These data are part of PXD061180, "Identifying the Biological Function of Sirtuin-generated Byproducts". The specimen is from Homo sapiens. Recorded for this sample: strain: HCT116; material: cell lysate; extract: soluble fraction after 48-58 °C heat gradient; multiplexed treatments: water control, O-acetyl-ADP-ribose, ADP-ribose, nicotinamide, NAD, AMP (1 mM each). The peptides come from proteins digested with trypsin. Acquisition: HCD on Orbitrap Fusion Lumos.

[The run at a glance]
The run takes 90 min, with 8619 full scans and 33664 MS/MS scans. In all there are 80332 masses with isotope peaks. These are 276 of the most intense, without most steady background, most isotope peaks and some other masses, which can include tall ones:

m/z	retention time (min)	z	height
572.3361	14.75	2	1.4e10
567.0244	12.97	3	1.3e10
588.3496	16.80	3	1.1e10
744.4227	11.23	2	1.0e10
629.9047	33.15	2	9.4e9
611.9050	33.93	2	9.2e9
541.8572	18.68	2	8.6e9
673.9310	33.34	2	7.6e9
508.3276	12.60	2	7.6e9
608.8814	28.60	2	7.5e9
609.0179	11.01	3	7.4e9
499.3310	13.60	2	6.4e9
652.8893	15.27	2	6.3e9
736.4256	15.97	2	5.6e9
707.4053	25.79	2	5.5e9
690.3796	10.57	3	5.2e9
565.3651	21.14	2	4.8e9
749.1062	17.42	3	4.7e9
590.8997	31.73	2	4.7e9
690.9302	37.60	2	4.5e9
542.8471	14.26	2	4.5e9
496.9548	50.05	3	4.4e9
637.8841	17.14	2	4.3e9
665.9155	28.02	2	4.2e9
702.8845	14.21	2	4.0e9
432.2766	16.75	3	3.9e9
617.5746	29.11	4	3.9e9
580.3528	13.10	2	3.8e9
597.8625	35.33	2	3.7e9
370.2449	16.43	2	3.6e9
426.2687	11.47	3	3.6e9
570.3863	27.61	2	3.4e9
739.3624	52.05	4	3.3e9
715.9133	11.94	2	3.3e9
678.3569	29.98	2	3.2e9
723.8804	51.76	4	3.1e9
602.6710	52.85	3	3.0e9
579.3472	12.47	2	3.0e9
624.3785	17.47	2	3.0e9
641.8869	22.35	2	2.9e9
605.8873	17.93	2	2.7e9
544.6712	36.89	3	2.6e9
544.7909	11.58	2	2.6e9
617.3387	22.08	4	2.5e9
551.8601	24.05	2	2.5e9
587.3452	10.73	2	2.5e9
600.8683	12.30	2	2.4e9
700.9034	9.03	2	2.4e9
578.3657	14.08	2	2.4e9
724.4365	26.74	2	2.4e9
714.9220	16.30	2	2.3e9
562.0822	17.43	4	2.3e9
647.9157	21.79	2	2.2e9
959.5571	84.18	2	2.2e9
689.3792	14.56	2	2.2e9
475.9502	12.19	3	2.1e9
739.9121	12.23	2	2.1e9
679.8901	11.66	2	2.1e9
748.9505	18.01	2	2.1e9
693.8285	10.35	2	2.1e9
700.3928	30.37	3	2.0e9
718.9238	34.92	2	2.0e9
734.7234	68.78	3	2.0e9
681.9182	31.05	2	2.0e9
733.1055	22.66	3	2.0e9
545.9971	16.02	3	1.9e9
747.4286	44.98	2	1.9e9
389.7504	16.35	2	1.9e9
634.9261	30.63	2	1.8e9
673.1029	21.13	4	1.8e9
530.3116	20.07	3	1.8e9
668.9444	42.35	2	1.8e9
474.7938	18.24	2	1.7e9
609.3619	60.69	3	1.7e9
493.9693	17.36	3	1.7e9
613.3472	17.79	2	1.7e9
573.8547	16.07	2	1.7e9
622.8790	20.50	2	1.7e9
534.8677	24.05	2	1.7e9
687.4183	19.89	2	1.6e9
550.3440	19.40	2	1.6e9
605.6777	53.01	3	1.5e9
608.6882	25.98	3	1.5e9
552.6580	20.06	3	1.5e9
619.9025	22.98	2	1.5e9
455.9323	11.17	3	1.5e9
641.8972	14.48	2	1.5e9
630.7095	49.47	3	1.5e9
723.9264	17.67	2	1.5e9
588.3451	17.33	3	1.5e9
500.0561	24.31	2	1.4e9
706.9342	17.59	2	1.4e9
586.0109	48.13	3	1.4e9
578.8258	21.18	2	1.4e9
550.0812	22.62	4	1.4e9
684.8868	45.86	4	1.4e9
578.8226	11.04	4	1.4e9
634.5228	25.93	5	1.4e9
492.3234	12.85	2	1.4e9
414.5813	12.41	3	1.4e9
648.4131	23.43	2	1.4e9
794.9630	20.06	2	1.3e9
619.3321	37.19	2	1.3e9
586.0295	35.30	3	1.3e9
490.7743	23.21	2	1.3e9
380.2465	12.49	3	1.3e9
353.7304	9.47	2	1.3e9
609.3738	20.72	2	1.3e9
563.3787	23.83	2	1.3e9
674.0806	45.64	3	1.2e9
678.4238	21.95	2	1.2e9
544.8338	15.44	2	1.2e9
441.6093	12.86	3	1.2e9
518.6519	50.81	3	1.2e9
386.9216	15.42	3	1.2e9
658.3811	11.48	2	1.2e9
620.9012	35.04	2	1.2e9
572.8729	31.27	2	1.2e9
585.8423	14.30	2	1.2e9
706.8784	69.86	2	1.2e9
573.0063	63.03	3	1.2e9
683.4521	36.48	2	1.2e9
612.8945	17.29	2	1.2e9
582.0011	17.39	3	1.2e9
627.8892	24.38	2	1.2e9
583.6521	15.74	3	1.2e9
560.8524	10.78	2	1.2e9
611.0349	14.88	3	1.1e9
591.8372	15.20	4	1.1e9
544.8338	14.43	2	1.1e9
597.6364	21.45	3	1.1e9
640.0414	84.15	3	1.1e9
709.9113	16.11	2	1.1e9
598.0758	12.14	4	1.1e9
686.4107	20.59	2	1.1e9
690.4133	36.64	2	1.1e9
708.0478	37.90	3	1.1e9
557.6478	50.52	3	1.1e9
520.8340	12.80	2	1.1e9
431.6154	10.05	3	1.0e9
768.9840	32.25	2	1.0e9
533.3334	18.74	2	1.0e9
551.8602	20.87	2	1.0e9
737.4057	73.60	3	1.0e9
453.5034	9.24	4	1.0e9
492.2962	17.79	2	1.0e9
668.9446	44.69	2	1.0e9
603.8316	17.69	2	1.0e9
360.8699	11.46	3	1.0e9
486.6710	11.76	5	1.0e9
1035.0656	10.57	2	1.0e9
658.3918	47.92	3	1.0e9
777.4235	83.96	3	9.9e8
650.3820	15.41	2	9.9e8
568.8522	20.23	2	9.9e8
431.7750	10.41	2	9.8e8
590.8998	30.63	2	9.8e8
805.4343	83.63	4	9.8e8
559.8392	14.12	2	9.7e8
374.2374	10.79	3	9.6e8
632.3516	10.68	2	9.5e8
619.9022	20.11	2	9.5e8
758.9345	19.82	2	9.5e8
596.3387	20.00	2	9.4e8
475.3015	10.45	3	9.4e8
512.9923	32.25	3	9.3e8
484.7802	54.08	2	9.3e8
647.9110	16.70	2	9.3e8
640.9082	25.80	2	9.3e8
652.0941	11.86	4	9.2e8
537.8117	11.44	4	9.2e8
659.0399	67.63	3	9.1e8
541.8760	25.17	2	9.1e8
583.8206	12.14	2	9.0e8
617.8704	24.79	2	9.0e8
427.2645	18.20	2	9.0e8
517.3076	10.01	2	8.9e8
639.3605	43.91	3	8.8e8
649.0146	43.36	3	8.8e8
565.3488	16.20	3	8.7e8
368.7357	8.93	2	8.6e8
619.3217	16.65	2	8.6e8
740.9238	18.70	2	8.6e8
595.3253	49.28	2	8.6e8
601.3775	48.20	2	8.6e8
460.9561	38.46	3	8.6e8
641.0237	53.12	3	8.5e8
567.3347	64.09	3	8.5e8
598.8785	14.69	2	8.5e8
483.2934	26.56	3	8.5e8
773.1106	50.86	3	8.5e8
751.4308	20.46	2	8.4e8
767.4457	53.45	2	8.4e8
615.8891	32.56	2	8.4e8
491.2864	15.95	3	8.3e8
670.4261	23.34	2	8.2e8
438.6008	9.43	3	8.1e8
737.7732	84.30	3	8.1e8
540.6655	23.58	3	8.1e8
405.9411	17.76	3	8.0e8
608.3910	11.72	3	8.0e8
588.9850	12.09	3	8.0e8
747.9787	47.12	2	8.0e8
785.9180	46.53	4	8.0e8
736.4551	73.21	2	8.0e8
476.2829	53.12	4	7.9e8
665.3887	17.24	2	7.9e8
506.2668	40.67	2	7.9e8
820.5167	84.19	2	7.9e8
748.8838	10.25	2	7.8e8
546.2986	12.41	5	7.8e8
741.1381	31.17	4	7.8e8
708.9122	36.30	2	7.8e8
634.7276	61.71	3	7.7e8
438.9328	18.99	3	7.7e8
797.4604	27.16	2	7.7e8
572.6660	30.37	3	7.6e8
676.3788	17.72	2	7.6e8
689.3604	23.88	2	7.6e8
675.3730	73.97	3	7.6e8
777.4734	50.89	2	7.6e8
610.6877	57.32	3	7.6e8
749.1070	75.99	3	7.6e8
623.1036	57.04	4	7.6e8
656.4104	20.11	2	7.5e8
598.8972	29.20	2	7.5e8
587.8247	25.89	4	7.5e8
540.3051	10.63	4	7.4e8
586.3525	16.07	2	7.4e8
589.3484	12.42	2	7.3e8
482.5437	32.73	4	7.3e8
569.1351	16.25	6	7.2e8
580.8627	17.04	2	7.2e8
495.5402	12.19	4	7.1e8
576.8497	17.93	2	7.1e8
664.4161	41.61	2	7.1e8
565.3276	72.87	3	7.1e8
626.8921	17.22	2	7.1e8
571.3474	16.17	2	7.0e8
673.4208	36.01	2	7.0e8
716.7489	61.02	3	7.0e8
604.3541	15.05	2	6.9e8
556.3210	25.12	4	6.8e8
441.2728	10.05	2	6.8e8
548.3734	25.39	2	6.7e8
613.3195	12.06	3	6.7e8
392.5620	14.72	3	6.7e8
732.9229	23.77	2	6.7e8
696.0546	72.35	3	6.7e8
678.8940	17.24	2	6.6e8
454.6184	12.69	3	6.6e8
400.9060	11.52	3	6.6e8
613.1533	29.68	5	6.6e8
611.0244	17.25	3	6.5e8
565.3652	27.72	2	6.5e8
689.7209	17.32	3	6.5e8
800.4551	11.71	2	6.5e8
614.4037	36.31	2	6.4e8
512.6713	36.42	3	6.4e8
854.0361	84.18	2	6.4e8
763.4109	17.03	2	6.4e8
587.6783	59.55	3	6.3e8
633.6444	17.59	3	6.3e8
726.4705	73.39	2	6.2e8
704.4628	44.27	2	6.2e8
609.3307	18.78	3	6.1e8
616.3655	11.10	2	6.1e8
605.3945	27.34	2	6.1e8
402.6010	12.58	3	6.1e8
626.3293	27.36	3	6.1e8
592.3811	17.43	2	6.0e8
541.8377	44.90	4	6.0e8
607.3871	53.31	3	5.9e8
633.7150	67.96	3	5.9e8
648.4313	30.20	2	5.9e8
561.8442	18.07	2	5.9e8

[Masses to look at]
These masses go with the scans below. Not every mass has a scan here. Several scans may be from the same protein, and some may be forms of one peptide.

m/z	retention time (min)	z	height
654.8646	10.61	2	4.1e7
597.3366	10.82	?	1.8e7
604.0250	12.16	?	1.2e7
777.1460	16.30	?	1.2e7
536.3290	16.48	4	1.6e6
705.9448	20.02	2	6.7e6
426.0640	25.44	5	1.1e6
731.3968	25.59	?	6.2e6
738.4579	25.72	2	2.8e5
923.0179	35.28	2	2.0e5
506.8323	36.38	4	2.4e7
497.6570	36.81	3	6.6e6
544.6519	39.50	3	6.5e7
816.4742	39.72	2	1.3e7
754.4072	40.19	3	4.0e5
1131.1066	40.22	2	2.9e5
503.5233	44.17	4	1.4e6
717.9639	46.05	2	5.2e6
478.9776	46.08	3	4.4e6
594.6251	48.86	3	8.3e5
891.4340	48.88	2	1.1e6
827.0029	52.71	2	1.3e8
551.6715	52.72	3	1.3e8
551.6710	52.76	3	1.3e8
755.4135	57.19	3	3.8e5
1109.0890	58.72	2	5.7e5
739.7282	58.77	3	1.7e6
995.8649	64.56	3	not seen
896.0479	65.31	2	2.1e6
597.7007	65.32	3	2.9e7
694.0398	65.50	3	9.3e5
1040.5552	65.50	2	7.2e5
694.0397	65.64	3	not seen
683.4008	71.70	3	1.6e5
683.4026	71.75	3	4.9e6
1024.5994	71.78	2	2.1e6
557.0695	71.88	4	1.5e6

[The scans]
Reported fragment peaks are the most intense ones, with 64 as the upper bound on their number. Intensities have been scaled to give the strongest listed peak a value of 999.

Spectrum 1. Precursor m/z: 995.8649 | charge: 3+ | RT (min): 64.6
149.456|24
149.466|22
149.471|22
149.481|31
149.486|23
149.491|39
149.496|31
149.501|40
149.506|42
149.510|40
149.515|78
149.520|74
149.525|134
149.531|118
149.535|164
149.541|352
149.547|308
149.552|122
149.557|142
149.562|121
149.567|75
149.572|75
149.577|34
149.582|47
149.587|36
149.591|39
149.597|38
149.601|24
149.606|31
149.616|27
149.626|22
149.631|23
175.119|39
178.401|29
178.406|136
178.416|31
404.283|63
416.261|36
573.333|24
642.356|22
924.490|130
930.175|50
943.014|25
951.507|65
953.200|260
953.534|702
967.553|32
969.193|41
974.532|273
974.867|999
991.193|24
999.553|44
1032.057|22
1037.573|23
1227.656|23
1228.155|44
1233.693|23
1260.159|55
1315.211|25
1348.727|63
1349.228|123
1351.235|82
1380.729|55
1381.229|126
Annotated peaks: 175.119 -> y1 | 404.283 -> b1 | 416.261 -> y4 | 573.333 -> b7++ | 642.356 -> y6 | 924.490 -> y9 | 974.532 -> precursor-CH4SO+++ | 1037.573 -> y10 | 1233.693 -> y12-CH4SO
Best hit: (+304.21)-VQQELSRPGM(+15.99)LEM(+15.99)LLPGQPEAVAR [0.90]
Source protein: Glutathione synthetase (GSS, P48637)

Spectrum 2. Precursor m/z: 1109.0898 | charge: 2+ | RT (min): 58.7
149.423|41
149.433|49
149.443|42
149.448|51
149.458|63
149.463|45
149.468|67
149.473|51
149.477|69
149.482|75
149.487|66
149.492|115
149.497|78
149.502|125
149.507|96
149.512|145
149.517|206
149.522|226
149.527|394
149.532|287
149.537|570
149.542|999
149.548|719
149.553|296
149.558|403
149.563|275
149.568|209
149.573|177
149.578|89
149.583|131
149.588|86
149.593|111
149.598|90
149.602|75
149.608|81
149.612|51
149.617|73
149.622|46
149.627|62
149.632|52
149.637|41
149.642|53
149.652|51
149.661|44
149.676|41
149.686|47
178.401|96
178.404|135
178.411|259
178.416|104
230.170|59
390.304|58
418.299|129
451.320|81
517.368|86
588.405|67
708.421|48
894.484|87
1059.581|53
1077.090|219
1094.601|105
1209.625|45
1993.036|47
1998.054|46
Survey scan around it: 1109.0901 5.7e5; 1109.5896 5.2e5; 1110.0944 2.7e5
Annotated peaks: 390.304 -> a1 | 418.299 -> b1 | 451.320 -> y1 | 517.368 -> b2 | 588.405 -> b3 | 708.421 -> y3 | 894.484 -> y5 | 1059.581 -> b7-CH4SO | 1077.090 -> precursor-CH4SO++ | 1094.601 -> y7 | 1209.625 -> y8
Best hit: (+304.21)-IVASM(+15.99)WDSLGEEQK(+304.21) [0.90]
Source protein: TOX high mobility group box family member 4 (TOX4, O94842) (or a close relative)

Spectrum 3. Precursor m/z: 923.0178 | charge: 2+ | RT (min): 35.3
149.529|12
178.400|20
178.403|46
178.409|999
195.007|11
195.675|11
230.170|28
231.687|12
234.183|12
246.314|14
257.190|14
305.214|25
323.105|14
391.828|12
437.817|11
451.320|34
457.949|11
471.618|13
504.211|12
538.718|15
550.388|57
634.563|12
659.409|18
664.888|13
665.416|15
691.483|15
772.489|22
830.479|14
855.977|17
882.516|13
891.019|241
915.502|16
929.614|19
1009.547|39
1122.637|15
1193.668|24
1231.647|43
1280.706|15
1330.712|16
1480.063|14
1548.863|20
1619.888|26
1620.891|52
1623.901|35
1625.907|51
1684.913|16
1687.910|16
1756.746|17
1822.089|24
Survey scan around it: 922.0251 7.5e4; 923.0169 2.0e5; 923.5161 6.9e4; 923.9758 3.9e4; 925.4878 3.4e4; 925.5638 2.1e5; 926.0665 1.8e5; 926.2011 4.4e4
Annotated peaks: 305.214 -> tag ion | 451.320 -> y1 | 550.388 -> y2 | 659.409 -> b4-CH4SO | 665.416 -> y3 | 772.489 -> b5-CH4SO | 891.019 -> precursor-CH4SO++ | 1009.547 -> y6 | 1122.637 -> y7 | 1193.668 -> y8 | 1231.647 -> b9-CH4SO | 1280.706 -> y9 | 1330.712 -> b10-CH4SO
Best hit: (+304.21)-M(+15.99)LSALSQEDVK(+304.21) [0.90]
Source protein: GTPase Era, mitochondrial (ERAL1, O75616)

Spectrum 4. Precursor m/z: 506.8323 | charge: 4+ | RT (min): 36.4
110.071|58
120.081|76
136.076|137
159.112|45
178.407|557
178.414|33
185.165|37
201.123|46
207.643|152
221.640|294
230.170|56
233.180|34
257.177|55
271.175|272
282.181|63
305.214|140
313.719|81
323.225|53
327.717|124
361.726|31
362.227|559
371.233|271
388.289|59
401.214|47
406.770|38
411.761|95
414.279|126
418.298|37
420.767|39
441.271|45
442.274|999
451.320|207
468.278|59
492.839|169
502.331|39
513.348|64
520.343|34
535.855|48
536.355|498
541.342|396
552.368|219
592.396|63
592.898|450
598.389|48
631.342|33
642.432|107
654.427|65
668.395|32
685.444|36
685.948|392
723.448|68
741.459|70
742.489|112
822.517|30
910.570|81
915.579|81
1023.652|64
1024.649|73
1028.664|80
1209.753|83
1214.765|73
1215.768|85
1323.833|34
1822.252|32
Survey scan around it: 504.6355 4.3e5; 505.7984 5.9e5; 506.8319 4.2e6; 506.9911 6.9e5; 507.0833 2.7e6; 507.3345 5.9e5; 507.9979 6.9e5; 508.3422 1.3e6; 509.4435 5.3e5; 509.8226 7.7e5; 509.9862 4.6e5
Annotated peaks: 110.071 -> immonium H | 201.123 -> internal-LS | 221.640 -> b1++ | 271.175 -> b2++ | 305.214 -> tag ion | 327.717 -> b3++ | 362.227 -> b4-H2O++ | 371.233 -> b4++ | 411.761 -> b5-H2O++ | 414.279 -> a1 | 420.767 -> b5++ | 442.274 -> b1 | 451.320 -> y1 | 492.839 -> y3++ | 502.331 -> precursor-H2O++++ | 513.348 -> a2 | 520.343 -> internal-SK(+304.21) | 536.355 -> y4++ | 541.342 -> b2 | 552.368 -> y2 | 592.898 -> y5++ | 642.432 -> y6++ | 654.427 -> b3 | 685.948 -> y7++ | 723.448 -> b4-H2O | 741.459 -> b4 | 742.489 -> y8++ | 822.517 -> b5-H2O
Best hit: (+304.21)-HVLSVLSK(+304.21)TK(+304.21) [0.99]
Source protein: Glutathione synthetase (GSS, P48637)

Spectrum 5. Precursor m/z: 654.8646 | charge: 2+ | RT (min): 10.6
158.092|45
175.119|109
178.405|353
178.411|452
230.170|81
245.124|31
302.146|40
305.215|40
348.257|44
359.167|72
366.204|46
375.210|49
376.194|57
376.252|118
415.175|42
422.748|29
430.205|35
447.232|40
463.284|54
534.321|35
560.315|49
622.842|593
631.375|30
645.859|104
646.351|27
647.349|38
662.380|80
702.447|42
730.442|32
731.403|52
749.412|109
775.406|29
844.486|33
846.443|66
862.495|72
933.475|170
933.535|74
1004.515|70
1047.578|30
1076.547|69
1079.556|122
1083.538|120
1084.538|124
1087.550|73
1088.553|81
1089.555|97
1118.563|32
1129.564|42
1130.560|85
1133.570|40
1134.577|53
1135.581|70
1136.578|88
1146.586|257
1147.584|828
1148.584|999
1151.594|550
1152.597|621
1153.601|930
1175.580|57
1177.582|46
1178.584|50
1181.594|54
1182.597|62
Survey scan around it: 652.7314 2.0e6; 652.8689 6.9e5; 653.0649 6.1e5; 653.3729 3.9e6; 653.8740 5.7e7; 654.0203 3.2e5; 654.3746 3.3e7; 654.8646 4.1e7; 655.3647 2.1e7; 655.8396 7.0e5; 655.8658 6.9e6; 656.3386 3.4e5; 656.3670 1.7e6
Annotated peaks: 158.092 -> y1-NH3 | 175.119 -> y1 | 245.124 -> y2-NH3 | 302.146 -> y3-NH3 | 305.215 -> tag ion | 348.257 -> a1 | 359.167 -> y4-NH3 | 376.194 -> y4 | 376.252 -> b1 | 430.205 -> y5-NH3 | 447.232 -> y5 | 463.284 -> b2 | 534.321 -> b3 | 560.315 -> y6 | 645.859 -> precursor-H2O++ | 646.351 -> precursor-NH3++ | 647.349 -> y7 | 662.380 -> b4 | 731.403 -> b5-H2O | 749.412 -> b5 | 775.406 -> y8 | 844.486 -> b6-H2O | 846.443 -> y9 | 862.495 -> b6 | 933.475 -> y10 | 933.535 -> b7 | 1047.578 -> b9
Best hit: (+304.21)-ASAQSLAGGSR [0.99]
Source protein: Tumor protein D53 (TPD52L1, Q16890)

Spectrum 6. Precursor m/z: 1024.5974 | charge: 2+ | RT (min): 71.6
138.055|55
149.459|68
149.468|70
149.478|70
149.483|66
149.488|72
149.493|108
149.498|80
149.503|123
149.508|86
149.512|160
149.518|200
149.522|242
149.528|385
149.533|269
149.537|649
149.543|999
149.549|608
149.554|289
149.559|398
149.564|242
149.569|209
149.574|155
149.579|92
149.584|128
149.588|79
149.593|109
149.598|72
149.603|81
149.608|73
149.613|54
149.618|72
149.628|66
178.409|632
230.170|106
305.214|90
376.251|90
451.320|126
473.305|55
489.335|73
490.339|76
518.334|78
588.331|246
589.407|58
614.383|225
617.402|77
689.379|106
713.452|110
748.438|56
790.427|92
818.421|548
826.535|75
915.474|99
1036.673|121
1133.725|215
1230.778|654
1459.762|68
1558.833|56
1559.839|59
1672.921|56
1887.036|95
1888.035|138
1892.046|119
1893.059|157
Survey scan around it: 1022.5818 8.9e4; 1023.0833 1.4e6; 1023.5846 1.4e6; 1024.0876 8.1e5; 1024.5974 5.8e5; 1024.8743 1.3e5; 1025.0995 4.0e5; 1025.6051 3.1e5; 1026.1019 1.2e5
Annotated peaks: 305.214 -> tag ion | 451.320 -> y1 | 473.305 -> b2 | 518.334 -> internal-PPPLL | 588.331 -> b3 | 614.383 -> y2 | 617.402 -> internal-PPPLLV | 689.379 -> b4 | 713.452 -> y3 | 790.427 -> a5 | 818.421 -> b5 | 826.535 -> y4 | 915.474 -> b6 | 1036.673 -> y6 | 1133.725 -> y7 | 1230.778 -> y8
Best hit: (+304.21)-PADTEPPPLLVYK(+304.21) [0.99]
Source protein: Pre-mRNA-processing-splicing factor 8 (PRPF8, Q6P2Q9)

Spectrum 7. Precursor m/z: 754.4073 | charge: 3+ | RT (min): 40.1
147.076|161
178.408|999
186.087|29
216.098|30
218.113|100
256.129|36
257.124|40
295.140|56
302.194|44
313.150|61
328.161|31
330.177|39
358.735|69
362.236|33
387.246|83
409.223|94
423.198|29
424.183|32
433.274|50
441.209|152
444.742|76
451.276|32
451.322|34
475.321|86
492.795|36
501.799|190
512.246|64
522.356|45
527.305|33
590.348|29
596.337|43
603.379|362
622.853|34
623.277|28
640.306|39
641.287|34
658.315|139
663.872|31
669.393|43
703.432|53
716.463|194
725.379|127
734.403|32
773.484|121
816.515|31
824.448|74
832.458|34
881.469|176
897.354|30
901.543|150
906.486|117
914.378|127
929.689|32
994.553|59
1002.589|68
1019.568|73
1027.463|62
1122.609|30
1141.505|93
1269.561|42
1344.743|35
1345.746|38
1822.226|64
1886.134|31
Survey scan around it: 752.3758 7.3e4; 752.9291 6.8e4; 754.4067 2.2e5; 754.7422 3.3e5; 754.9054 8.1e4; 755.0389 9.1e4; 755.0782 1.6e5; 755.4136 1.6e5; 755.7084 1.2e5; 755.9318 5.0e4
Annotated peaks: 147.076 -> y1 | 218.113 -> y2 | 295.140 -> internal-QPS-H2O | 313.150 -> internal-QPS | 328.161 -> y3-H2O | 362.236 -> b1 | 441.209 -> internal-QPSQ | 475.321 -> b2 | 512.246 -> internal-PSQQA | 603.379 -> b3 | 640.306 -> y6-H2O | 641.287 -> y6-NH3 | 658.315 -> y6 | 716.463 -> b4 | 773.484 -> b5 | 901.543 -> b6 | 1002.589 -> b7 | 1344.743 -> b11-H2O | 1345.746 -> b11-H2O iso1
Best hit: (+304.21)-GLQLGQTSTATIQPSQQAQ [0.99]
Source protein: TOX high mobility group box family member 4 (TOX4, O94842)

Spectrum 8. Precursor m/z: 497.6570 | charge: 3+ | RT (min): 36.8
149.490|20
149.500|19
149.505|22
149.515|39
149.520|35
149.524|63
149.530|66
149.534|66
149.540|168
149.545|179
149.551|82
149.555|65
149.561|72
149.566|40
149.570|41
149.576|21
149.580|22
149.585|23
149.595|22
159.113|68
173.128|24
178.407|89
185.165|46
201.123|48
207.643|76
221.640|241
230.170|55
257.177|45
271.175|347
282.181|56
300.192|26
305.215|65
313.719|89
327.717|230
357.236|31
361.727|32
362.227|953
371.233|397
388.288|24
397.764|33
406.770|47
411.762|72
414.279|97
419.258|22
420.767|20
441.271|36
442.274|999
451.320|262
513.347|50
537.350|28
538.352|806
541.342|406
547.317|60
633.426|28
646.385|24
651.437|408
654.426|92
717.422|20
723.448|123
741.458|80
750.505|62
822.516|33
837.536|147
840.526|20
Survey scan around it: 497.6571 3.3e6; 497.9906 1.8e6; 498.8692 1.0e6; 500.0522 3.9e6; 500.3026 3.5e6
Relative to scan 4, the neutral mass is about 533.35 Da lighter. Recurring here: scan 4's b2, b2++, b3, b3++, b4, b4++, b5++ and y1.
Annotated peaks: 173.128 -> internal-LS-CO | 201.123 -> internal-LS | 221.640 -> b1++ | 271.175 -> b2++ | 282.181 -> internal-VLS-H2O | 300.192 -> internal-VLS | 305.215 -> tag ion | 327.717 -> b3++ | 362.227 -> b4-H2O++ | 371.233 -> b4++ | 411.762 -> b5-H2O++ | 414.279 -> a1 | 420.767 -> b5++ | 442.274 -> b1 | 451.320 -> y1 | 513.347 -> a2 | 538.352 -> y2 | 541.342 -> b2 | 633.426 -> y3-H2O | 651.437 -> y3 | 654.426 -> b3 | 723.448 -> b4-H2O | 741.458 -> b4 | 750.505 -> y4 | 822.516 -> b5-H2O | 837.536 -> y5 | 840.526 -> b5
Best hit: (+304.21)-HVLSVLSK(+304.21) [0.99]
Source protein: Glutathione synthetase (GSS, P48637)

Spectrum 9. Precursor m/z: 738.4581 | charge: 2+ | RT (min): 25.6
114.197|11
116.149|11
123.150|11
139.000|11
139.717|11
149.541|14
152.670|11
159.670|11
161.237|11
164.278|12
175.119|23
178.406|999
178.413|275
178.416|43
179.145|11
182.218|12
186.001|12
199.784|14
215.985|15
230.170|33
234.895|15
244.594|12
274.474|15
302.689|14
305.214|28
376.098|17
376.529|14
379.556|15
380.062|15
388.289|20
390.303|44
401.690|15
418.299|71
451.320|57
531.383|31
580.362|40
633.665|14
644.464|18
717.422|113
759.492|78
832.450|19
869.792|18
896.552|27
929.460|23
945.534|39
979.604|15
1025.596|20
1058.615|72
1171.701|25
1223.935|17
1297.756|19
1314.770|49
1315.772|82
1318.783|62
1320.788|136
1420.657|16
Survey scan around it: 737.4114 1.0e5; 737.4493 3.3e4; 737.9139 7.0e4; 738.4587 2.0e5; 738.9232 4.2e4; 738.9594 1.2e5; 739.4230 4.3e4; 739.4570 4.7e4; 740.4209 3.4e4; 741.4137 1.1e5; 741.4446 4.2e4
Annotated peaks: 305.214 -> tag ion | 390.303 -> a1 | 418.299 -> b1 | 451.320 -> y1 | 531.383 -> b2 | 580.362 -> y2 | 644.464 -> b3 | 717.422 -> y3 | 759.492 -> b4 | 832.450 -> y4 | 896.552 -> b5 | 945.534 -> y5 | 1025.596 -> b6 | 1058.615 -> y6
Best hit: (+304.21)-ILLDHEK(+304.21) [0.99]
Source protein: Arginine--tRNA ligase, cytoplasmic (RARS1, P54136)

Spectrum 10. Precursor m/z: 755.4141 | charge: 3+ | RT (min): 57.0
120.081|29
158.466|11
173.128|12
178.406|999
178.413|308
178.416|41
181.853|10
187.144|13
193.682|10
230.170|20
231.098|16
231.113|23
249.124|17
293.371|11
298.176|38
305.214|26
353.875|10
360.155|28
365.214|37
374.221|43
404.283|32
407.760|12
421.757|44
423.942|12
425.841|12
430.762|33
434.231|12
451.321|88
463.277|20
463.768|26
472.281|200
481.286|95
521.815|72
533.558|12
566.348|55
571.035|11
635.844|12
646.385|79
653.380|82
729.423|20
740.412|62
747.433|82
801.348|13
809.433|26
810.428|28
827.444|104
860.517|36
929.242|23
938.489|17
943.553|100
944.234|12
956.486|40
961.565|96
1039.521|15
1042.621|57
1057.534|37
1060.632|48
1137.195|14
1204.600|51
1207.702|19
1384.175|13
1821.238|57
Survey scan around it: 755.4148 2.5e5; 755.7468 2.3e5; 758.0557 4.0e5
Annotated peaks: 120.081 -> immonium F | 305.214 -> tag ion | 404.283 -> b1 | 451.321 -> y1 | 566.348 -> y2 | 646.385 -> b4 | 653.380 -> y3 | 729.423 -> b5-H2O | 740.412 -> y4 | 747.433 -> b5 | 809.433 -> y5-H2O | 827.444 -> y5 | 860.517 -> b6 | 943.553 -> b7-H2O | 956.486 -> y6 | 961.565 -> b7 | 1039.521 -> y7-H2O | 1042.621 -> b8-H2O | 1057.534 -> y7 | 1060.632 -> b8 | 1204.600 -> y8 | 1207.702 -> b9
Best hit: (+304.21)-VGGQTLTVFTESSSDK(+304.21) [0.99]
Source protein: General transcription factor IIF subunit 2 (GTF2F2, P13984)

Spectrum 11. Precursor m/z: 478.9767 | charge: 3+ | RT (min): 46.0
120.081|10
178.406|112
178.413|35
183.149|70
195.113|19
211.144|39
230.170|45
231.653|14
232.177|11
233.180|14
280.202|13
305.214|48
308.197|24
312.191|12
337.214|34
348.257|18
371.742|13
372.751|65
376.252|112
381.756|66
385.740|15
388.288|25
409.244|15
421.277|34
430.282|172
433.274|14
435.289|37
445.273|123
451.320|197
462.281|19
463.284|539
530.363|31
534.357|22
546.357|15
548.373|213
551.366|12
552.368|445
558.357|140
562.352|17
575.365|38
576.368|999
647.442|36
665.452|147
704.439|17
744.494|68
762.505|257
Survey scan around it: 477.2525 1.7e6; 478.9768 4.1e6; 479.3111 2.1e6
Annotated peaks: 183.149 -> internal-LP-CO | 195.113 -> internal-PP | 211.144 -> internal-LP | 305.214 -> tag ion | 308.197 -> internal-LPP | 312.191 -> internal-PLT | 348.257 -> a1 | 372.751 -> y4-H2O++ | 376.252 -> b1 | 381.756 -> y4++ | 409.244 -> internal-PPLT | 421.277 -> y5-H2O++ | 430.282 -> y5++ | 435.289 -> a2 | 445.273 -> b2-H2O | 451.320 -> y1 | 463.284 -> b2 | 534.357 -> y2-H2O | 548.373 -> a3 | 552.368 -> y2 | 558.357 -> b3-H2O | 576.368 -> b3 | 647.442 -> y3-H2O | 665.452 -> y3 | 744.494 -> y4-H2O | 762.505 -> y4
Best hit: (+304.21)-ASLPPLTK(+304.21) [0.99]
Source protein: Polyhomeotic-like protein 2 (PHC2, Q8IXK0)

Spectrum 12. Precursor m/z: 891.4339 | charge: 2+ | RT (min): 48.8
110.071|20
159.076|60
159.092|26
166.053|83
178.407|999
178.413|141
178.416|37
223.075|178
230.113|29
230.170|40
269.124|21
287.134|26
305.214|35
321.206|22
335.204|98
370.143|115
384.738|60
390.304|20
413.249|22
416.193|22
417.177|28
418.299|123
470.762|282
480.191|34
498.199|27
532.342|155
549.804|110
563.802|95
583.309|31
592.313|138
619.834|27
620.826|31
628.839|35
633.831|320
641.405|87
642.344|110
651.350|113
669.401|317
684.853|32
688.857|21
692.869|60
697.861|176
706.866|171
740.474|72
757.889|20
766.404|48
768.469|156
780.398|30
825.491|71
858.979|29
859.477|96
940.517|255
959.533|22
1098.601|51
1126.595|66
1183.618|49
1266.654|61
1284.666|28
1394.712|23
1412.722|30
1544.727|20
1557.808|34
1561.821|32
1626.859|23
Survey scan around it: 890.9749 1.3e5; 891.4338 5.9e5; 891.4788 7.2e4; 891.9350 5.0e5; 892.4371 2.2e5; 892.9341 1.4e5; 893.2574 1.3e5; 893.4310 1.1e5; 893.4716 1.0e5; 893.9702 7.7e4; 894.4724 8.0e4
Annotated peaks: 110.071 -> immonium H | 159.076 -> y2-CH4SO | 159.092 -> immonium W | 166.053 -> y1 | 223.075 -> y2 | 230.113 -> internal-TQ | 269.124 -> internal-GTQ-H2O | 287.134 -> internal-GTQ | 305.214 -> tag ion | 370.143 -> y3 | 390.304 -> a1 | 418.299 -> b1 | 470.762 -> b6++ | 480.191 -> y4-H2O | 498.199 -> y4 | 532.342 -> b2 | 563.802 -> b7++ | 583.309 -> b8-H2O++ | 592.313 -> b8++ | 633.831 -> b9-H2O++ | 641.405 -> a3 | 669.401 -> b3 | 697.861 -> b10-H2O++ | 706.866 -> b10++ | 740.474 -> a4 | 768.469 -> b4 | 780.398 -> b11++ | 825.491 -> b5 | 940.517 -> b6 | 1098.601 -> a7 | 1126.595 -> b7 | 1183.618 -> b8 | 1266.654 -> b9-H2O | 1284.666 -> b9 | 1394.712 -> b10-H2O | 1412.722 -> b10
Best hit: (+304.21)-LNHVGDWGTQFGM(+15.99) [0.99]
Source protein: Arginine--tRNA ligase, cytoplasmic (RARS1, P54136)

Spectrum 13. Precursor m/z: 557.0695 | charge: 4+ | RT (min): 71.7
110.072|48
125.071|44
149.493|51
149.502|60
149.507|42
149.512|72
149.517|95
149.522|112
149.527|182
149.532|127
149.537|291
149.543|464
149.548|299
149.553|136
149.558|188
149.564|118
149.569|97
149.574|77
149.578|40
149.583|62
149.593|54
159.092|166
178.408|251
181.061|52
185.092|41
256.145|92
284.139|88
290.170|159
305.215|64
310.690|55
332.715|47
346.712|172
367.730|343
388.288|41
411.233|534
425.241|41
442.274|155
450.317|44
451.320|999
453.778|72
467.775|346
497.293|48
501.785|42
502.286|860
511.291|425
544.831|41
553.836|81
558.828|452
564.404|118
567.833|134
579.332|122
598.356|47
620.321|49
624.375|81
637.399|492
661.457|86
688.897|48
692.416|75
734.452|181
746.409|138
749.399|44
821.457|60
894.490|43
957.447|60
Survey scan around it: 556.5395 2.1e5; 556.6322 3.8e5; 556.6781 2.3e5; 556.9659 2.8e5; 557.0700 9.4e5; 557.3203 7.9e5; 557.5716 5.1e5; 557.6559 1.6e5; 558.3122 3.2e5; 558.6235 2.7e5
Annotated peaks: 110.072 -> immonium H | 159.092 -> immonium W | 256.145 -> internal-PW-CO | 284.139 -> internal-PW | 290.170 -> b2++ | 305.215 -> tag ion | 310.690 -> y2-NH3++ | 346.712 -> b3++ | 367.730 -> y3++ | 411.233 -> b4++ | 425.241 -> y4++ | 442.274 -> b1 | 451.320 -> y1 | 467.775 -> b5++ | 502.286 -> b6-H2O++ | 511.291 -> b6++ | 558.828 -> b7-H2O++ | 567.833 -> b7++ | 579.332 -> b2 | 624.375 -> b8++ | 637.399 -> y2 | 688.897 -> b9++ | 692.416 -> b3 | 734.452 -> y3 | 746.409 -> b10++ | 821.457 -> b4
Best hit: (+304.21)-HHLELSLLEDPWK(+304.21) [0.99]
Source protein: GTPase Era, mitochondrial (ERAL1, O75616)

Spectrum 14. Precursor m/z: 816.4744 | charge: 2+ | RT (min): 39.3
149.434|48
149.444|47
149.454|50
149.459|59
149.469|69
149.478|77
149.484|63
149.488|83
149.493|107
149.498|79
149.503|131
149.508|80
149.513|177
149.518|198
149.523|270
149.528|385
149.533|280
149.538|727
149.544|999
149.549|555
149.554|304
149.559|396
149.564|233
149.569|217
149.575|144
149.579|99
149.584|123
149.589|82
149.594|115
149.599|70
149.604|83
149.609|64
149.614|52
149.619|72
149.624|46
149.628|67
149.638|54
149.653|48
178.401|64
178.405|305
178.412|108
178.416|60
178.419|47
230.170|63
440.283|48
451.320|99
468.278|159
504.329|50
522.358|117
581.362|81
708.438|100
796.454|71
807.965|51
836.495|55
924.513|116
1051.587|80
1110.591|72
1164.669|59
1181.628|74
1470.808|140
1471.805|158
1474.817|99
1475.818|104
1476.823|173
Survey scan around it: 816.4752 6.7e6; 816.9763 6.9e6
Annotated peaks: 440.283 -> a1 | 451.320 -> y1 | 468.278 -> b1 | 522.358 -> y2 | 581.362 -> b2 | 708.438 -> y3 | 796.454 -> b4 | 807.965 -> precursor-NH3++ | 836.495 -> y4 | 924.513 -> b5 | 1051.587 -> y6 | 1110.591 -> b6 | 1164.669 -> y7 | 1181.628 -> b7
Best hit: (+304.21)-YLSQQWAK(+304.21) [0.90]
Source protein: General transcription factor IIF subunit 2 (GTF2F2, P13984)

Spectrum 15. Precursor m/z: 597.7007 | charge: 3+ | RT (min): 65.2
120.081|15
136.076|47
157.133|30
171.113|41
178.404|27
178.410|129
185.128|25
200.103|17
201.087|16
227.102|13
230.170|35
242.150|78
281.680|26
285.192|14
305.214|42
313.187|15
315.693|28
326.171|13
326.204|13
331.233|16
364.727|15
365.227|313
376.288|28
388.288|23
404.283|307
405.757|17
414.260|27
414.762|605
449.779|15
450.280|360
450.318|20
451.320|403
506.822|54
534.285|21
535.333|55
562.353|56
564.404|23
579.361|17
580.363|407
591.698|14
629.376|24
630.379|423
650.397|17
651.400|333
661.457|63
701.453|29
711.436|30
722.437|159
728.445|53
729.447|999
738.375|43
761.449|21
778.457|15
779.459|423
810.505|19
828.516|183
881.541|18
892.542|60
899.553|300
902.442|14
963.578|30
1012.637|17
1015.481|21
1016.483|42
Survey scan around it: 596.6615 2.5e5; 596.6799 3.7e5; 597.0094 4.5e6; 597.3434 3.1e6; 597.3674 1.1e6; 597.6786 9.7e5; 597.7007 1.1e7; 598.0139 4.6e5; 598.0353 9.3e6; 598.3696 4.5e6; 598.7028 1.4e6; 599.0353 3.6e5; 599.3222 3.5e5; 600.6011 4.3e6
Annotated peaks: 157.133 -> internal-AL-CO | 171.113 -> internal-VA | 185.128 -> internal-AL | 200.103 -> internal-GAA | 201.087 -> internal-AE | 227.102 -> internal-PE | 242.150 -> internal-ALG | 281.680 -> y2-H2O++ | 305.214 -> tag ion | 313.187 -> internal-ALGA | 326.171 -> internal-PEV | 326.204 -> y3++ | 376.288 -> a1 | 404.283 -> b1 | 451.320 -> y1 | 562.353 -> y2-H2O | 580.363 -> y2 | 591.698 -> precursor-H2O+++ | 630.379 -> b3 | 651.400 -> y3 | 701.453 -> a4 | 711.436 -> b4-H2O | 722.437 -> y4 | 729.447 -> b4 | 761.449 -> y5-H2O | 779.459 -> y5 | 810.505 -> b5-H2O | 828.516 -> b5 | 881.541 -> b6-H2O | 892.542 -> y6 | 899.553 -> b6 | 963.578 -> y7 | 1012.637 -> b7
Best hit: (+304.21)-VPEVVALGAAEK(+304.21) [0.99]
Source protein: TNFAIP3-interacting protein 1 (TNIP1, Q15025)

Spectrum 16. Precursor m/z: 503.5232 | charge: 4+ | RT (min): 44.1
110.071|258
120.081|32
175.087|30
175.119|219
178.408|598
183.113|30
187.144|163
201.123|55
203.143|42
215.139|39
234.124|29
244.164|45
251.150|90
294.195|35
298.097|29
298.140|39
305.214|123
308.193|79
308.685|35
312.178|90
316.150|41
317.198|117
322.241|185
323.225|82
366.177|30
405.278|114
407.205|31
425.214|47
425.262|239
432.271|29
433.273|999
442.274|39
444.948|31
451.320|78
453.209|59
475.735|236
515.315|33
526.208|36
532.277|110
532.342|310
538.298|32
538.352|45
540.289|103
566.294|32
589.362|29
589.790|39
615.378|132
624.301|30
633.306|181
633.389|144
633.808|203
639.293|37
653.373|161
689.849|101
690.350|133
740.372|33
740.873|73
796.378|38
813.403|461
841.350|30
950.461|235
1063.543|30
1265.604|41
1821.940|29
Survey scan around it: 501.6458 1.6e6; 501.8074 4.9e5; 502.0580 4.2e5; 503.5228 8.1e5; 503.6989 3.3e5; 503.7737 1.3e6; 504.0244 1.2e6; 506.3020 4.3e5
Annotated peaks: 110.071 -> immonium H | 175.119 -> y1 | 183.113 -> internal-VT-H2O | 187.144 -> internal-TL-CO | 201.123 -> internal-VT | 215.139 -> internal-TL | 251.150 -> internal-LH | 298.097 -> internal-HC(+57.02) | 298.140 -> internal-LSD-H2O | 305.214 -> tag ion | 312.178 -> y2 | 316.150 -> internal-LSD | 366.177 -> internal-DLH | 405.278 -> a1 | 407.205 -> y6++ | 425.262 -> y3 | 433.273 -> b1 | 453.209 -> internal-SDLH | 475.735 -> y7++ | 515.315 -> b2-NH3 | 526.208 -> internal-DLHC(+57.02) | 532.277 -> y8++ | 532.342 -> b2 | 540.289 -> y4 | 589.790 -> y9++ | 615.378 -> b3-H2O | 624.301 -> y10-H2O++ | 633.306 -> y10++ | 633.389 -> b3 | 633.808 -> y10++ iso1 | 653.373 -> y5 | 689.849 -> y11++ | 690.350 -> y11++ iso1 | 740.372 -> y12++ | 796.378 -> y6-NH3 | 813.403 -> y6 | 950.461 -> y7 | 1063.543 -> y8 | 1265.604 -> y10
Best hit: (+304.21)-QVTLSDLHC(+57.02)LDLHR [0.99]
Source protein: Kelch domain-containing protein 4 (KLHDC4, Q8TBB5)

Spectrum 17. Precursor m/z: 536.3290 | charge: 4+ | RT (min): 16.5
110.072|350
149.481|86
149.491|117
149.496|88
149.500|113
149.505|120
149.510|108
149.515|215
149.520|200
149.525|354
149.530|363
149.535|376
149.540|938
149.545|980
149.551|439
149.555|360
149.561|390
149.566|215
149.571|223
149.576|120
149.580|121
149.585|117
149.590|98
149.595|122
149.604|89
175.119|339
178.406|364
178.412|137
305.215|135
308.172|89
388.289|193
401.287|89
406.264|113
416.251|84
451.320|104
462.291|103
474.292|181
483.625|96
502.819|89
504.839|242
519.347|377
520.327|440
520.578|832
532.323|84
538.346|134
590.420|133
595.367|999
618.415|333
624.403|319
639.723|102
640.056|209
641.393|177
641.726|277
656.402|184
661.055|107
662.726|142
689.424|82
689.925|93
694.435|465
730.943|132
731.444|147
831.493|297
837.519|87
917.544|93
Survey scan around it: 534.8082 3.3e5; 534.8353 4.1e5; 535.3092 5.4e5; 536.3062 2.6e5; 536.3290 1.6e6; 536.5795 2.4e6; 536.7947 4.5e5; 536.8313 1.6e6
Annotated peaks: 110.072 -> immonium H | 175.119 -> y1 | 305.215 -> tag ion | 308.172 -> internal-GHL | 401.287 -> y3 | 406.264 -> b1 | 416.251 -> y7++ | 483.625 -> b7+++ | 519.347 -> b2 | 520.327 -> precursor-CH4SO++++ | 520.578 -> precursor-CH4SO++++ iso1 | 538.346 -> y4 | 590.420 -> a3 | 595.367 -> y5 | 618.415 -> b3 | 656.402 -> b6++ | 689.424 -> y9++ | 689.925 -> y9++ iso1 | 694.435 -> y6 | 831.493 -> y7
Best hit: (+304.21)-TLVM(+15.99)NK(+304.21)HVGHLLR [0.90]
Source protein: Glutathione synthetase (GSS, P48637)

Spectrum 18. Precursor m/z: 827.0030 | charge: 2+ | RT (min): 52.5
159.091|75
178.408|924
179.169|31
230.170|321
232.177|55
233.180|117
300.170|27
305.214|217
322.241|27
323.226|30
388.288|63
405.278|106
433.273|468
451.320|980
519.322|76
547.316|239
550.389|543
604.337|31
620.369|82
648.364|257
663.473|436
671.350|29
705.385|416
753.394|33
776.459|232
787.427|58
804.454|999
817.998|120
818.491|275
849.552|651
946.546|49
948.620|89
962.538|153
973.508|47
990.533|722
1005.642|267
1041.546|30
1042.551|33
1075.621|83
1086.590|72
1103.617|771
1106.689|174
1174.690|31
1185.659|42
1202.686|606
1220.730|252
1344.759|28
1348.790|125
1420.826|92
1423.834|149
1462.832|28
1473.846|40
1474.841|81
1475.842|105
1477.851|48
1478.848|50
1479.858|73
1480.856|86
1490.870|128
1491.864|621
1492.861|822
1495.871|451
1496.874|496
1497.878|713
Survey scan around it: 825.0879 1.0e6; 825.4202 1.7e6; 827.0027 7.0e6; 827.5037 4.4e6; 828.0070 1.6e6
Annotated peaks: 159.091 -> immonium W | 300.170 -> internal-WL | 305.214 -> tag ion | 405.278 -> a1 | 433.273 -> b1 | 451.320 -> y1 | 519.322 -> a2 | 547.316 -> b2 | 550.389 -> y2 | 620.369 -> a3 | 648.364 -> b3 | 663.473 -> y3 | 705.385 -> b4 | 776.459 -> a5 | 787.427 -> b5-NH3 | 804.454 -> b5 | 817.998 -> precursor-H2O++ | 818.491 -> precursor-NH3++ | 849.552 -> y4 | 948.620 -> y5 | 962.538 -> a6 | 973.508 -> b6-NH3 | 990.533 -> b6 | 1005.642 -> y6 | 1075.621 -> a7 | 1086.590 -> b7-NH3 | 1103.617 -> b7 | 1106.689 -> y7 | 1174.690 -> a8 | 1185.659 -> b8-NH3 | 1202.686 -> b8 | 1220.730 -> y8
Best hit: (+304.21)-QNTGVWLVK(+304.21) [0.99]
Source protein: General transcription factor IIF subunit 2 (GTF2F2, P13984)

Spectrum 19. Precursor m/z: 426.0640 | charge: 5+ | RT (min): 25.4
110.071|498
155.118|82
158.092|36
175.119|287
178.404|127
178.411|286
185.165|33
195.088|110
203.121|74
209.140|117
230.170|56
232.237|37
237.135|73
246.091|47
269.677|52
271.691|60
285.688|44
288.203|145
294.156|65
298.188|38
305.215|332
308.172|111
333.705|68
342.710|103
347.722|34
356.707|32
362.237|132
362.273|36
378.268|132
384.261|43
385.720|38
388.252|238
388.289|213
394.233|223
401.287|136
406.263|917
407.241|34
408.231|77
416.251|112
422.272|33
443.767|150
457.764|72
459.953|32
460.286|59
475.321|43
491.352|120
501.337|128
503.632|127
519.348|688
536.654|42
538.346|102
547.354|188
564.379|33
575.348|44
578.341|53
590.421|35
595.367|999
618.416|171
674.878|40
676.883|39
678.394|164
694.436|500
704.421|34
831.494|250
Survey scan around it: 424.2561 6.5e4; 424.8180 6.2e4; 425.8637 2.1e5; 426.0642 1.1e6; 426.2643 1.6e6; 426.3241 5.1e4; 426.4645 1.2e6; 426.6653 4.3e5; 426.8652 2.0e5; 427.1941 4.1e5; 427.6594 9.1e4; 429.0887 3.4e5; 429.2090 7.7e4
Relative to scan 17, this peptide measures about 16.00 Da lighter. Recurring here: that scan's b3, y1, y3, y4, y5, y6, y7 and y7++.
Annotated peaks: 110.071 -> immonium H | 158.092 -> y1-NH3 | 175.119 -> y1 | 195.088 -> internal-GH | 209.140 -> internal-HV-CO | 237.135 -> internal-HV | 246.091 -> internal-MN | 269.677 -> y4++ | 288.203 -> y2 | 294.156 -> internal-HVG | 298.188 -> y5++ | 305.215 -> tag ion | 308.172 -> internal-GHL | 347.722 -> y6++ | 378.268 -> a1 | 384.261 -> y3-NH3 | 401.287 -> y3 | 406.263 -> b1 | 407.241 -> internal-VGHL | 416.251 -> y7++ | 459.953 -> y9+++ | 491.352 -> a2 | 501.337 -> b2-H2O | 503.632 -> y10+++ | 519.348 -> b2 | 536.654 -> y11+++ | 538.346 -> y4 | 547.354 -> internal-NK(+304.21) | 578.341 -> y5-NH3 | 590.421 -> a3 | 595.367 -> y5 | 618.416 -> b3 | 678.394 -> internal-MNK(+304.21) | 694.436 -> y6 | 831.494 -> y7
Best hit: (+304.21)-TLVMNK(+304.21)HVGHLLR [0.99]
Source protein: Glutathione synthetase (GSS, P48637)

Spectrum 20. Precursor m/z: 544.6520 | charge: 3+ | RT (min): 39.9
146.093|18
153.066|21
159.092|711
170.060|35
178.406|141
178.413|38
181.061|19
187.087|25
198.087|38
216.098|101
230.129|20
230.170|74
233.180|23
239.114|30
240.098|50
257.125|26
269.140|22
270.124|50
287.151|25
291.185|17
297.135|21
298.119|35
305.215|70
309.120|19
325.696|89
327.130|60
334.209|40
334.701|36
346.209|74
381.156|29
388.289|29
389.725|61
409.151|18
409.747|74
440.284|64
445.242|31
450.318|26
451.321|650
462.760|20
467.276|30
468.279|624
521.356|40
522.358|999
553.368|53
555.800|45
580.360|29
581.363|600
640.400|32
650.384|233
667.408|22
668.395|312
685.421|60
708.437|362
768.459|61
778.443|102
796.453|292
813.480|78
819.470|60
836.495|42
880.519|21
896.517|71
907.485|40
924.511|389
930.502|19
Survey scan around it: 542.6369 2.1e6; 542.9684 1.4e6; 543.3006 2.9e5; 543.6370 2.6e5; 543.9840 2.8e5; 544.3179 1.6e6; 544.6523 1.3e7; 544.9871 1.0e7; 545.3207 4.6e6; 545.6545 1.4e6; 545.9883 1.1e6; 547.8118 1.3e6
The same neutral mass as scan 14, at another charge. The peaks in common include scan 14's b1, b2, b4, b5, y1, y2, y3 and y4.
Annotated peaks: 159.092 -> immonium W | 198.087 -> internal-SQ-H2O | 216.098 -> internal-SQ | 257.125 -> internal-QQ | 305.215 -> tag ion | 346.209 -> y3-NH3++ | 440.284 -> a1 | 451.321 -> y1 | 468.279 -> b1 | 522.358 -> y2 | 553.368 -> a2 | 581.363 -> b2 | 640.400 -> a3 | 650.384 -> b3-H2O | 668.395 -> b3 | 708.437 -> y3 | 768.459 -> a4 | 778.443 -> b4-H2O | 796.453 -> b4 | 819.470 -> y4-NH3 | 836.495 -> y4 | 896.517 -> a5 | 907.485 -> b5-NH3 | 924.511 -> b5
Best hit: (+304.21)-YLSQQWAK(+304.21) [0.99]
Source protein: General transcription factor IIF subunit 2 (GTF2F2, P13984)

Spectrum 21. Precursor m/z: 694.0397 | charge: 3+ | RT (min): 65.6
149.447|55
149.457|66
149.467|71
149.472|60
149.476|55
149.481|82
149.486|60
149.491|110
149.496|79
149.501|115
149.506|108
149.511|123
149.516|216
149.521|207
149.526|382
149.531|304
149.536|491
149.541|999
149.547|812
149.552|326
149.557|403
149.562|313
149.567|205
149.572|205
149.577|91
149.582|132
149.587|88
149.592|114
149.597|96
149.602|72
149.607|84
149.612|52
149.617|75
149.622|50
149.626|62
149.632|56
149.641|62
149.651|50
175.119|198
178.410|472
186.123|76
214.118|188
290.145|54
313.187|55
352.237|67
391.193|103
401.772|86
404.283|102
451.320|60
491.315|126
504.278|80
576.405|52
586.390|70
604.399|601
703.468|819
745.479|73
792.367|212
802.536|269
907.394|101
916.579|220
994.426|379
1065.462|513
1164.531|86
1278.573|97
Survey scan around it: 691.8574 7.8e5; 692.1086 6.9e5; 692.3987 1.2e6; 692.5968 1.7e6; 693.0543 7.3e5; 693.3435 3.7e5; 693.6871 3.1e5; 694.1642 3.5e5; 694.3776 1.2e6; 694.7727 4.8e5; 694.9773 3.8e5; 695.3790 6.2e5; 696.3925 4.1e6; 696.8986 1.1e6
Annotated peaks: 175.119 -> y1 | 290.145 -> y2 | 313.187 -> internal-VVN | 391.193 -> y3 | 404.283 -> b1 | 491.315 -> b2 | 504.278 -> y4 | 576.405 -> a3 | 586.390 -> b3-H2O | 604.399 -> b3 | 703.468 -> b4 | 792.367 -> y6 | 802.536 -> b5 | 907.394 -> y7 | 916.579 -> b6 | 994.426 -> y8 | 1065.462 -> y9 | 1164.531 -> y10 | 1278.573 -> y11
Best hit: (+304.21)-VSLVVNVASDC(+57.02)QLTDR [0.99]
Source protein: Probable glutathione peroxidase 8 (GPX8, Q8TED1)

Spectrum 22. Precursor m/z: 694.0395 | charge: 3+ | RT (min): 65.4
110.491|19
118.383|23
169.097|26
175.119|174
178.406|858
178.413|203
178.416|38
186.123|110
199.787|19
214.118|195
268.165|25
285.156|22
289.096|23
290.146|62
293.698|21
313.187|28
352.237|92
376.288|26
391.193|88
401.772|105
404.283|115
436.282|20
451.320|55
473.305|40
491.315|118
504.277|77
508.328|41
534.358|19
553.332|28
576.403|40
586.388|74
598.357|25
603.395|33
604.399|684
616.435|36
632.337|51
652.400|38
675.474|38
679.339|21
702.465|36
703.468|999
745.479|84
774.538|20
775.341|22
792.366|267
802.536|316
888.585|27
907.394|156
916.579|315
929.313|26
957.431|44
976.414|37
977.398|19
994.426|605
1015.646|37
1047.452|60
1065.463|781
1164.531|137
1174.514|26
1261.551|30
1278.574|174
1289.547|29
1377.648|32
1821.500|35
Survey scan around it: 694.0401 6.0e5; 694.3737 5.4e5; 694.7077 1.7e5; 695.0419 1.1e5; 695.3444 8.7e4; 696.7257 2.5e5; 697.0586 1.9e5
The same precursor as scan 21 and at about the same time. Recurring here: that scan's y3, y4, y6, y7, y8, y9, y10 and y11.
Annotated peaks: 175.119 -> y1 | 186.123 -> internal-VN-CO | 214.118 -> internal-VN | 285.156 -> internal-NVA | 289.096 -> internal-C(+57.02)Q | 290.146 -> y2 | 313.187 -> internal-VVN | 376.288 -> a1 | 391.193 -> y3 | 404.283 -> b1 | 473.305 -> b2-H2O | 491.315 -> b2 | 504.277 -> y4 | 576.403 -> a3 | 586.388 -> b3-H2O | 604.399 -> b3 | 632.337 -> y5 | 675.474 -> a4 | 703.468 -> b4 | 774.538 -> a5 | 775.341 -> y6-NH3 | 792.366 -> y6 | 802.536 -> b5 | 888.585 -> a6 | 907.394 -> y7 | 916.579 -> b6 | 976.414 -> y8-H2O | 977.398 -> y8-NH3 | 994.426 -> y8 | 1015.646 -> b7 | 1047.452 -> y9-H2O | 1065.463 -> y9 | 1164.531 -> y10 | 1261.551 -> y11-NH3 | 1278.574 -> y11 | 1377.648 -> y12
Best hit: (+304.21)-VSLVVNVASDC(+57.02)QLTDR [0.99]
Source protein: Probable glutathione peroxidase 8 (GPX8, Q8TED1)

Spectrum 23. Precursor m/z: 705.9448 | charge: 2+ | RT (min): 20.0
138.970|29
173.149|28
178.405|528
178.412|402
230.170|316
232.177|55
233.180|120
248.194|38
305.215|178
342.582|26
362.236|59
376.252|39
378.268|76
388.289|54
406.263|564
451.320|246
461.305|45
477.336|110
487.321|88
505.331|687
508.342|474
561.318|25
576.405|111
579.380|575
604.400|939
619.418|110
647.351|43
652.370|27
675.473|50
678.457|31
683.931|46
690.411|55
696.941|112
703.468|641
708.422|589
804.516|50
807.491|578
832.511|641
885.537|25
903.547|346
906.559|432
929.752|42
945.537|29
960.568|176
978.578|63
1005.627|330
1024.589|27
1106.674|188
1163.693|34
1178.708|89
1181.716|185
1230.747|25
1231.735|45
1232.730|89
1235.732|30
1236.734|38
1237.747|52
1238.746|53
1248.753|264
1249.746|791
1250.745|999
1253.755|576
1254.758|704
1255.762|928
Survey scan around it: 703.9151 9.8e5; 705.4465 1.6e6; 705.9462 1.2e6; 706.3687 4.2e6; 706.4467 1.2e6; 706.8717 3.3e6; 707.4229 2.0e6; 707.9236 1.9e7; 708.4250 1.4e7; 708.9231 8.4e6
Annotated peaks: 305.215 -> tag ion | 378.268 -> a1 | 406.263 -> b1 | 451.320 -> y1 | 477.336 -> a2 | 487.321 -> b2-H2O | 505.331 -> b2 | 508.342 -> y2 | 576.405 -> a3 | 579.380 -> y3 | 604.400 -> b3 | 675.473 -> a4 | 690.411 -> y4-H2O | 696.941 -> precursor-H2O++ | 703.468 -> b4 | 708.422 -> y4 | 804.516 -> a5 | 807.491 -> y5 | 832.511 -> b5 | 885.537 -> b6-H2O | 903.547 -> b6 | 906.559 -> y6 | 960.568 -> b7 | 1005.627 -> y7
Best hit: (+304.21)-TVVVEAGK(+304.21) [0.99]
Source protein: TOX high mobility group box family member 4 (TOX4, O94842)

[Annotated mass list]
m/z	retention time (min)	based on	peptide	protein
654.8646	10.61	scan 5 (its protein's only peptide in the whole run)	(+304.21)-ASAQSLAGGSR	TPD52L1 (rests on one peptide)
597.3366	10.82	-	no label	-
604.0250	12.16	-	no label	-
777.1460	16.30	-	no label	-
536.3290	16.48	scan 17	(+304.21)-TLVM(+15.99)NK(+304.21)HVGHLLR	GSS
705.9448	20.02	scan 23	(+304.21)-TVVVEAGK(+304.21)	TOX4
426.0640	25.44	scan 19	(+304.21)-TLVMNK(+304.21)HVGHLLR	GSS
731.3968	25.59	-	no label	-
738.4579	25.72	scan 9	(+304.21)-ILLDHEK(+304.21)	RARS1
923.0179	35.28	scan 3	(+304.21)-M(+15.99)LSALSQEDVK(+304.21)	ERAL1
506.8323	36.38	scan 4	(+304.21)-HVLSVLSK(+304.21)TK(+304.21)	GSS
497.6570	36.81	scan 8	(+304.21)-HVLSVLSK(+304.21)	GSS
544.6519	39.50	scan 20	(+304.21)-YLSQQWAK(+304.21)	GTF2F2
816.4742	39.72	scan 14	(+304.21)-YLSQQWAK(+304.21)	GTF2F2
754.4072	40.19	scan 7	(+304.21)-GLQLGQTSTATIQPSQQAQ	TOX4
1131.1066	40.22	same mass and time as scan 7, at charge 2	(+304.21)-GLQLGQTSTATIQPSQQAQ	TOX4
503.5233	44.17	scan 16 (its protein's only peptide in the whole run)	(+304.21)-QVTLSDLHC(+57.02)LDLHR	KLHDC4 (rests on one peptide)
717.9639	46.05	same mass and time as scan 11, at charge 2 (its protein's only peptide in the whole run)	(+304.21)-ASLPPLTK(+304.21)	PHC2 (rests on one peptide)
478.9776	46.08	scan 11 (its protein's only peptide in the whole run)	(+304.21)-ASLPPLTK(+304.21)	PHC2 (rests on one peptide)
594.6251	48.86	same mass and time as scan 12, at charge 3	(+304.21)-LNHVGDWGTQFGM(+15.99)	RARS1
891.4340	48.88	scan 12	(+304.21)-LNHVGDWGTQFGM(+15.99)	RARS1
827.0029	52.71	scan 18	(+304.21)-QNTGVWLVK(+304.21)	GTF2F2
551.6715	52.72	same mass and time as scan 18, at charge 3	(+304.21)-QNTGVWLVK(+304.21)	GTF2F2
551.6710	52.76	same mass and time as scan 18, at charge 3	(+304.21)-QNTGVWLVK(+304.21)	GTF2F2
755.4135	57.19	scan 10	(+304.21)-VGGQTLTVFTESSSDK(+304.21)	GTF2F2
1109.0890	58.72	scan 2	(+304.21)-IVASM(+15.99)WDSLGEEQK(+304.21)	TOX4 (or a close relative)
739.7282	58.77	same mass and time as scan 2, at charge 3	(+304.21)-IVASM(+15.99)WDSLGEEQK(+304.21)	TOX4 (or a close relative)
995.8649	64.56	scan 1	(+304.21)-VQQELSRPGM(+15.99)LEM(+15.99)LLPGQPEAVAR	GSS
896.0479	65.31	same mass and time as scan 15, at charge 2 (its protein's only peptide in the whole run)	(+304.21)-VPEVVALGAAEK(+304.21)	TNIP1 (rests on one peptide)
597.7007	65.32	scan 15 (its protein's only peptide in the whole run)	(+304.21)-VPEVVALGAAEK(+304.21)	TNIP1 (rests on one peptide)
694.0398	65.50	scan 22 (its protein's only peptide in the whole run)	(+304.21)-VSLVVNVASDC(+57.02)QLTDR	GPX8 (rests on one peptide)
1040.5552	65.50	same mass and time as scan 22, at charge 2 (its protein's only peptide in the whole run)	(+304.21)-VSLVVNVASDC(+57.02)QLTDR	GPX8 (rests on one peptide)
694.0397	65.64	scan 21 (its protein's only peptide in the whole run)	(+304.21)-VSLVVNVASDC(+57.02)QLTDR	GPX8 (rests on one peptide)
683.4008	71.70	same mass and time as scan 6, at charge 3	(+304.21)-PADTEPPPLLVYK(+304.21)	PRPF8
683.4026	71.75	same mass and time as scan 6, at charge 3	(+304.21)-PADTEPPPLLVYK(+304.21)	PRPF8
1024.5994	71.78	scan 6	(+304.21)-PADTEPPPLLVYK(+304.21)	PRPF8
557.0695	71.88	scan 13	(+304.21)-HHLELSLLEDPWK(+304.21)	ERAL1

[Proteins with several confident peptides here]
- Scans 1, 4, 8, 17 and 19: 4 peptides of Glutathione synthetase (GSS, P48637). These scans cover residues 165-174, 307-330 and 438-450 of its 474 residues.
- Scans 2, 7 and 23: 3 peptides of TOX high mobility group box family member 4 (TOX4, O94842). These scans cover residues 200-207, 256-269 and 399-417 of its 621 residues. 1 of the peptides could also come from a close relative.
- Scans 3 and 13: 2 peptides of GTPase Era, mitochondrial (ERAL1, O75616). These scans cover residues 180-192 and 307-317 of its 437 residues.
- Scans 9 and 12: 2 peptides of Arginine--tRNA ligase, cytoplasmic (RARS1, P54136). These scans cover residues 235-247 and 564-570 of its 660 residues.
- Scans 10, 14, 18 and 20: 3 peptides of General transcription factor IIF subunit 2 (GTF2F2, P13984). These scans cover residues 14-22, 26-33 and 88-103 of its 249 residues.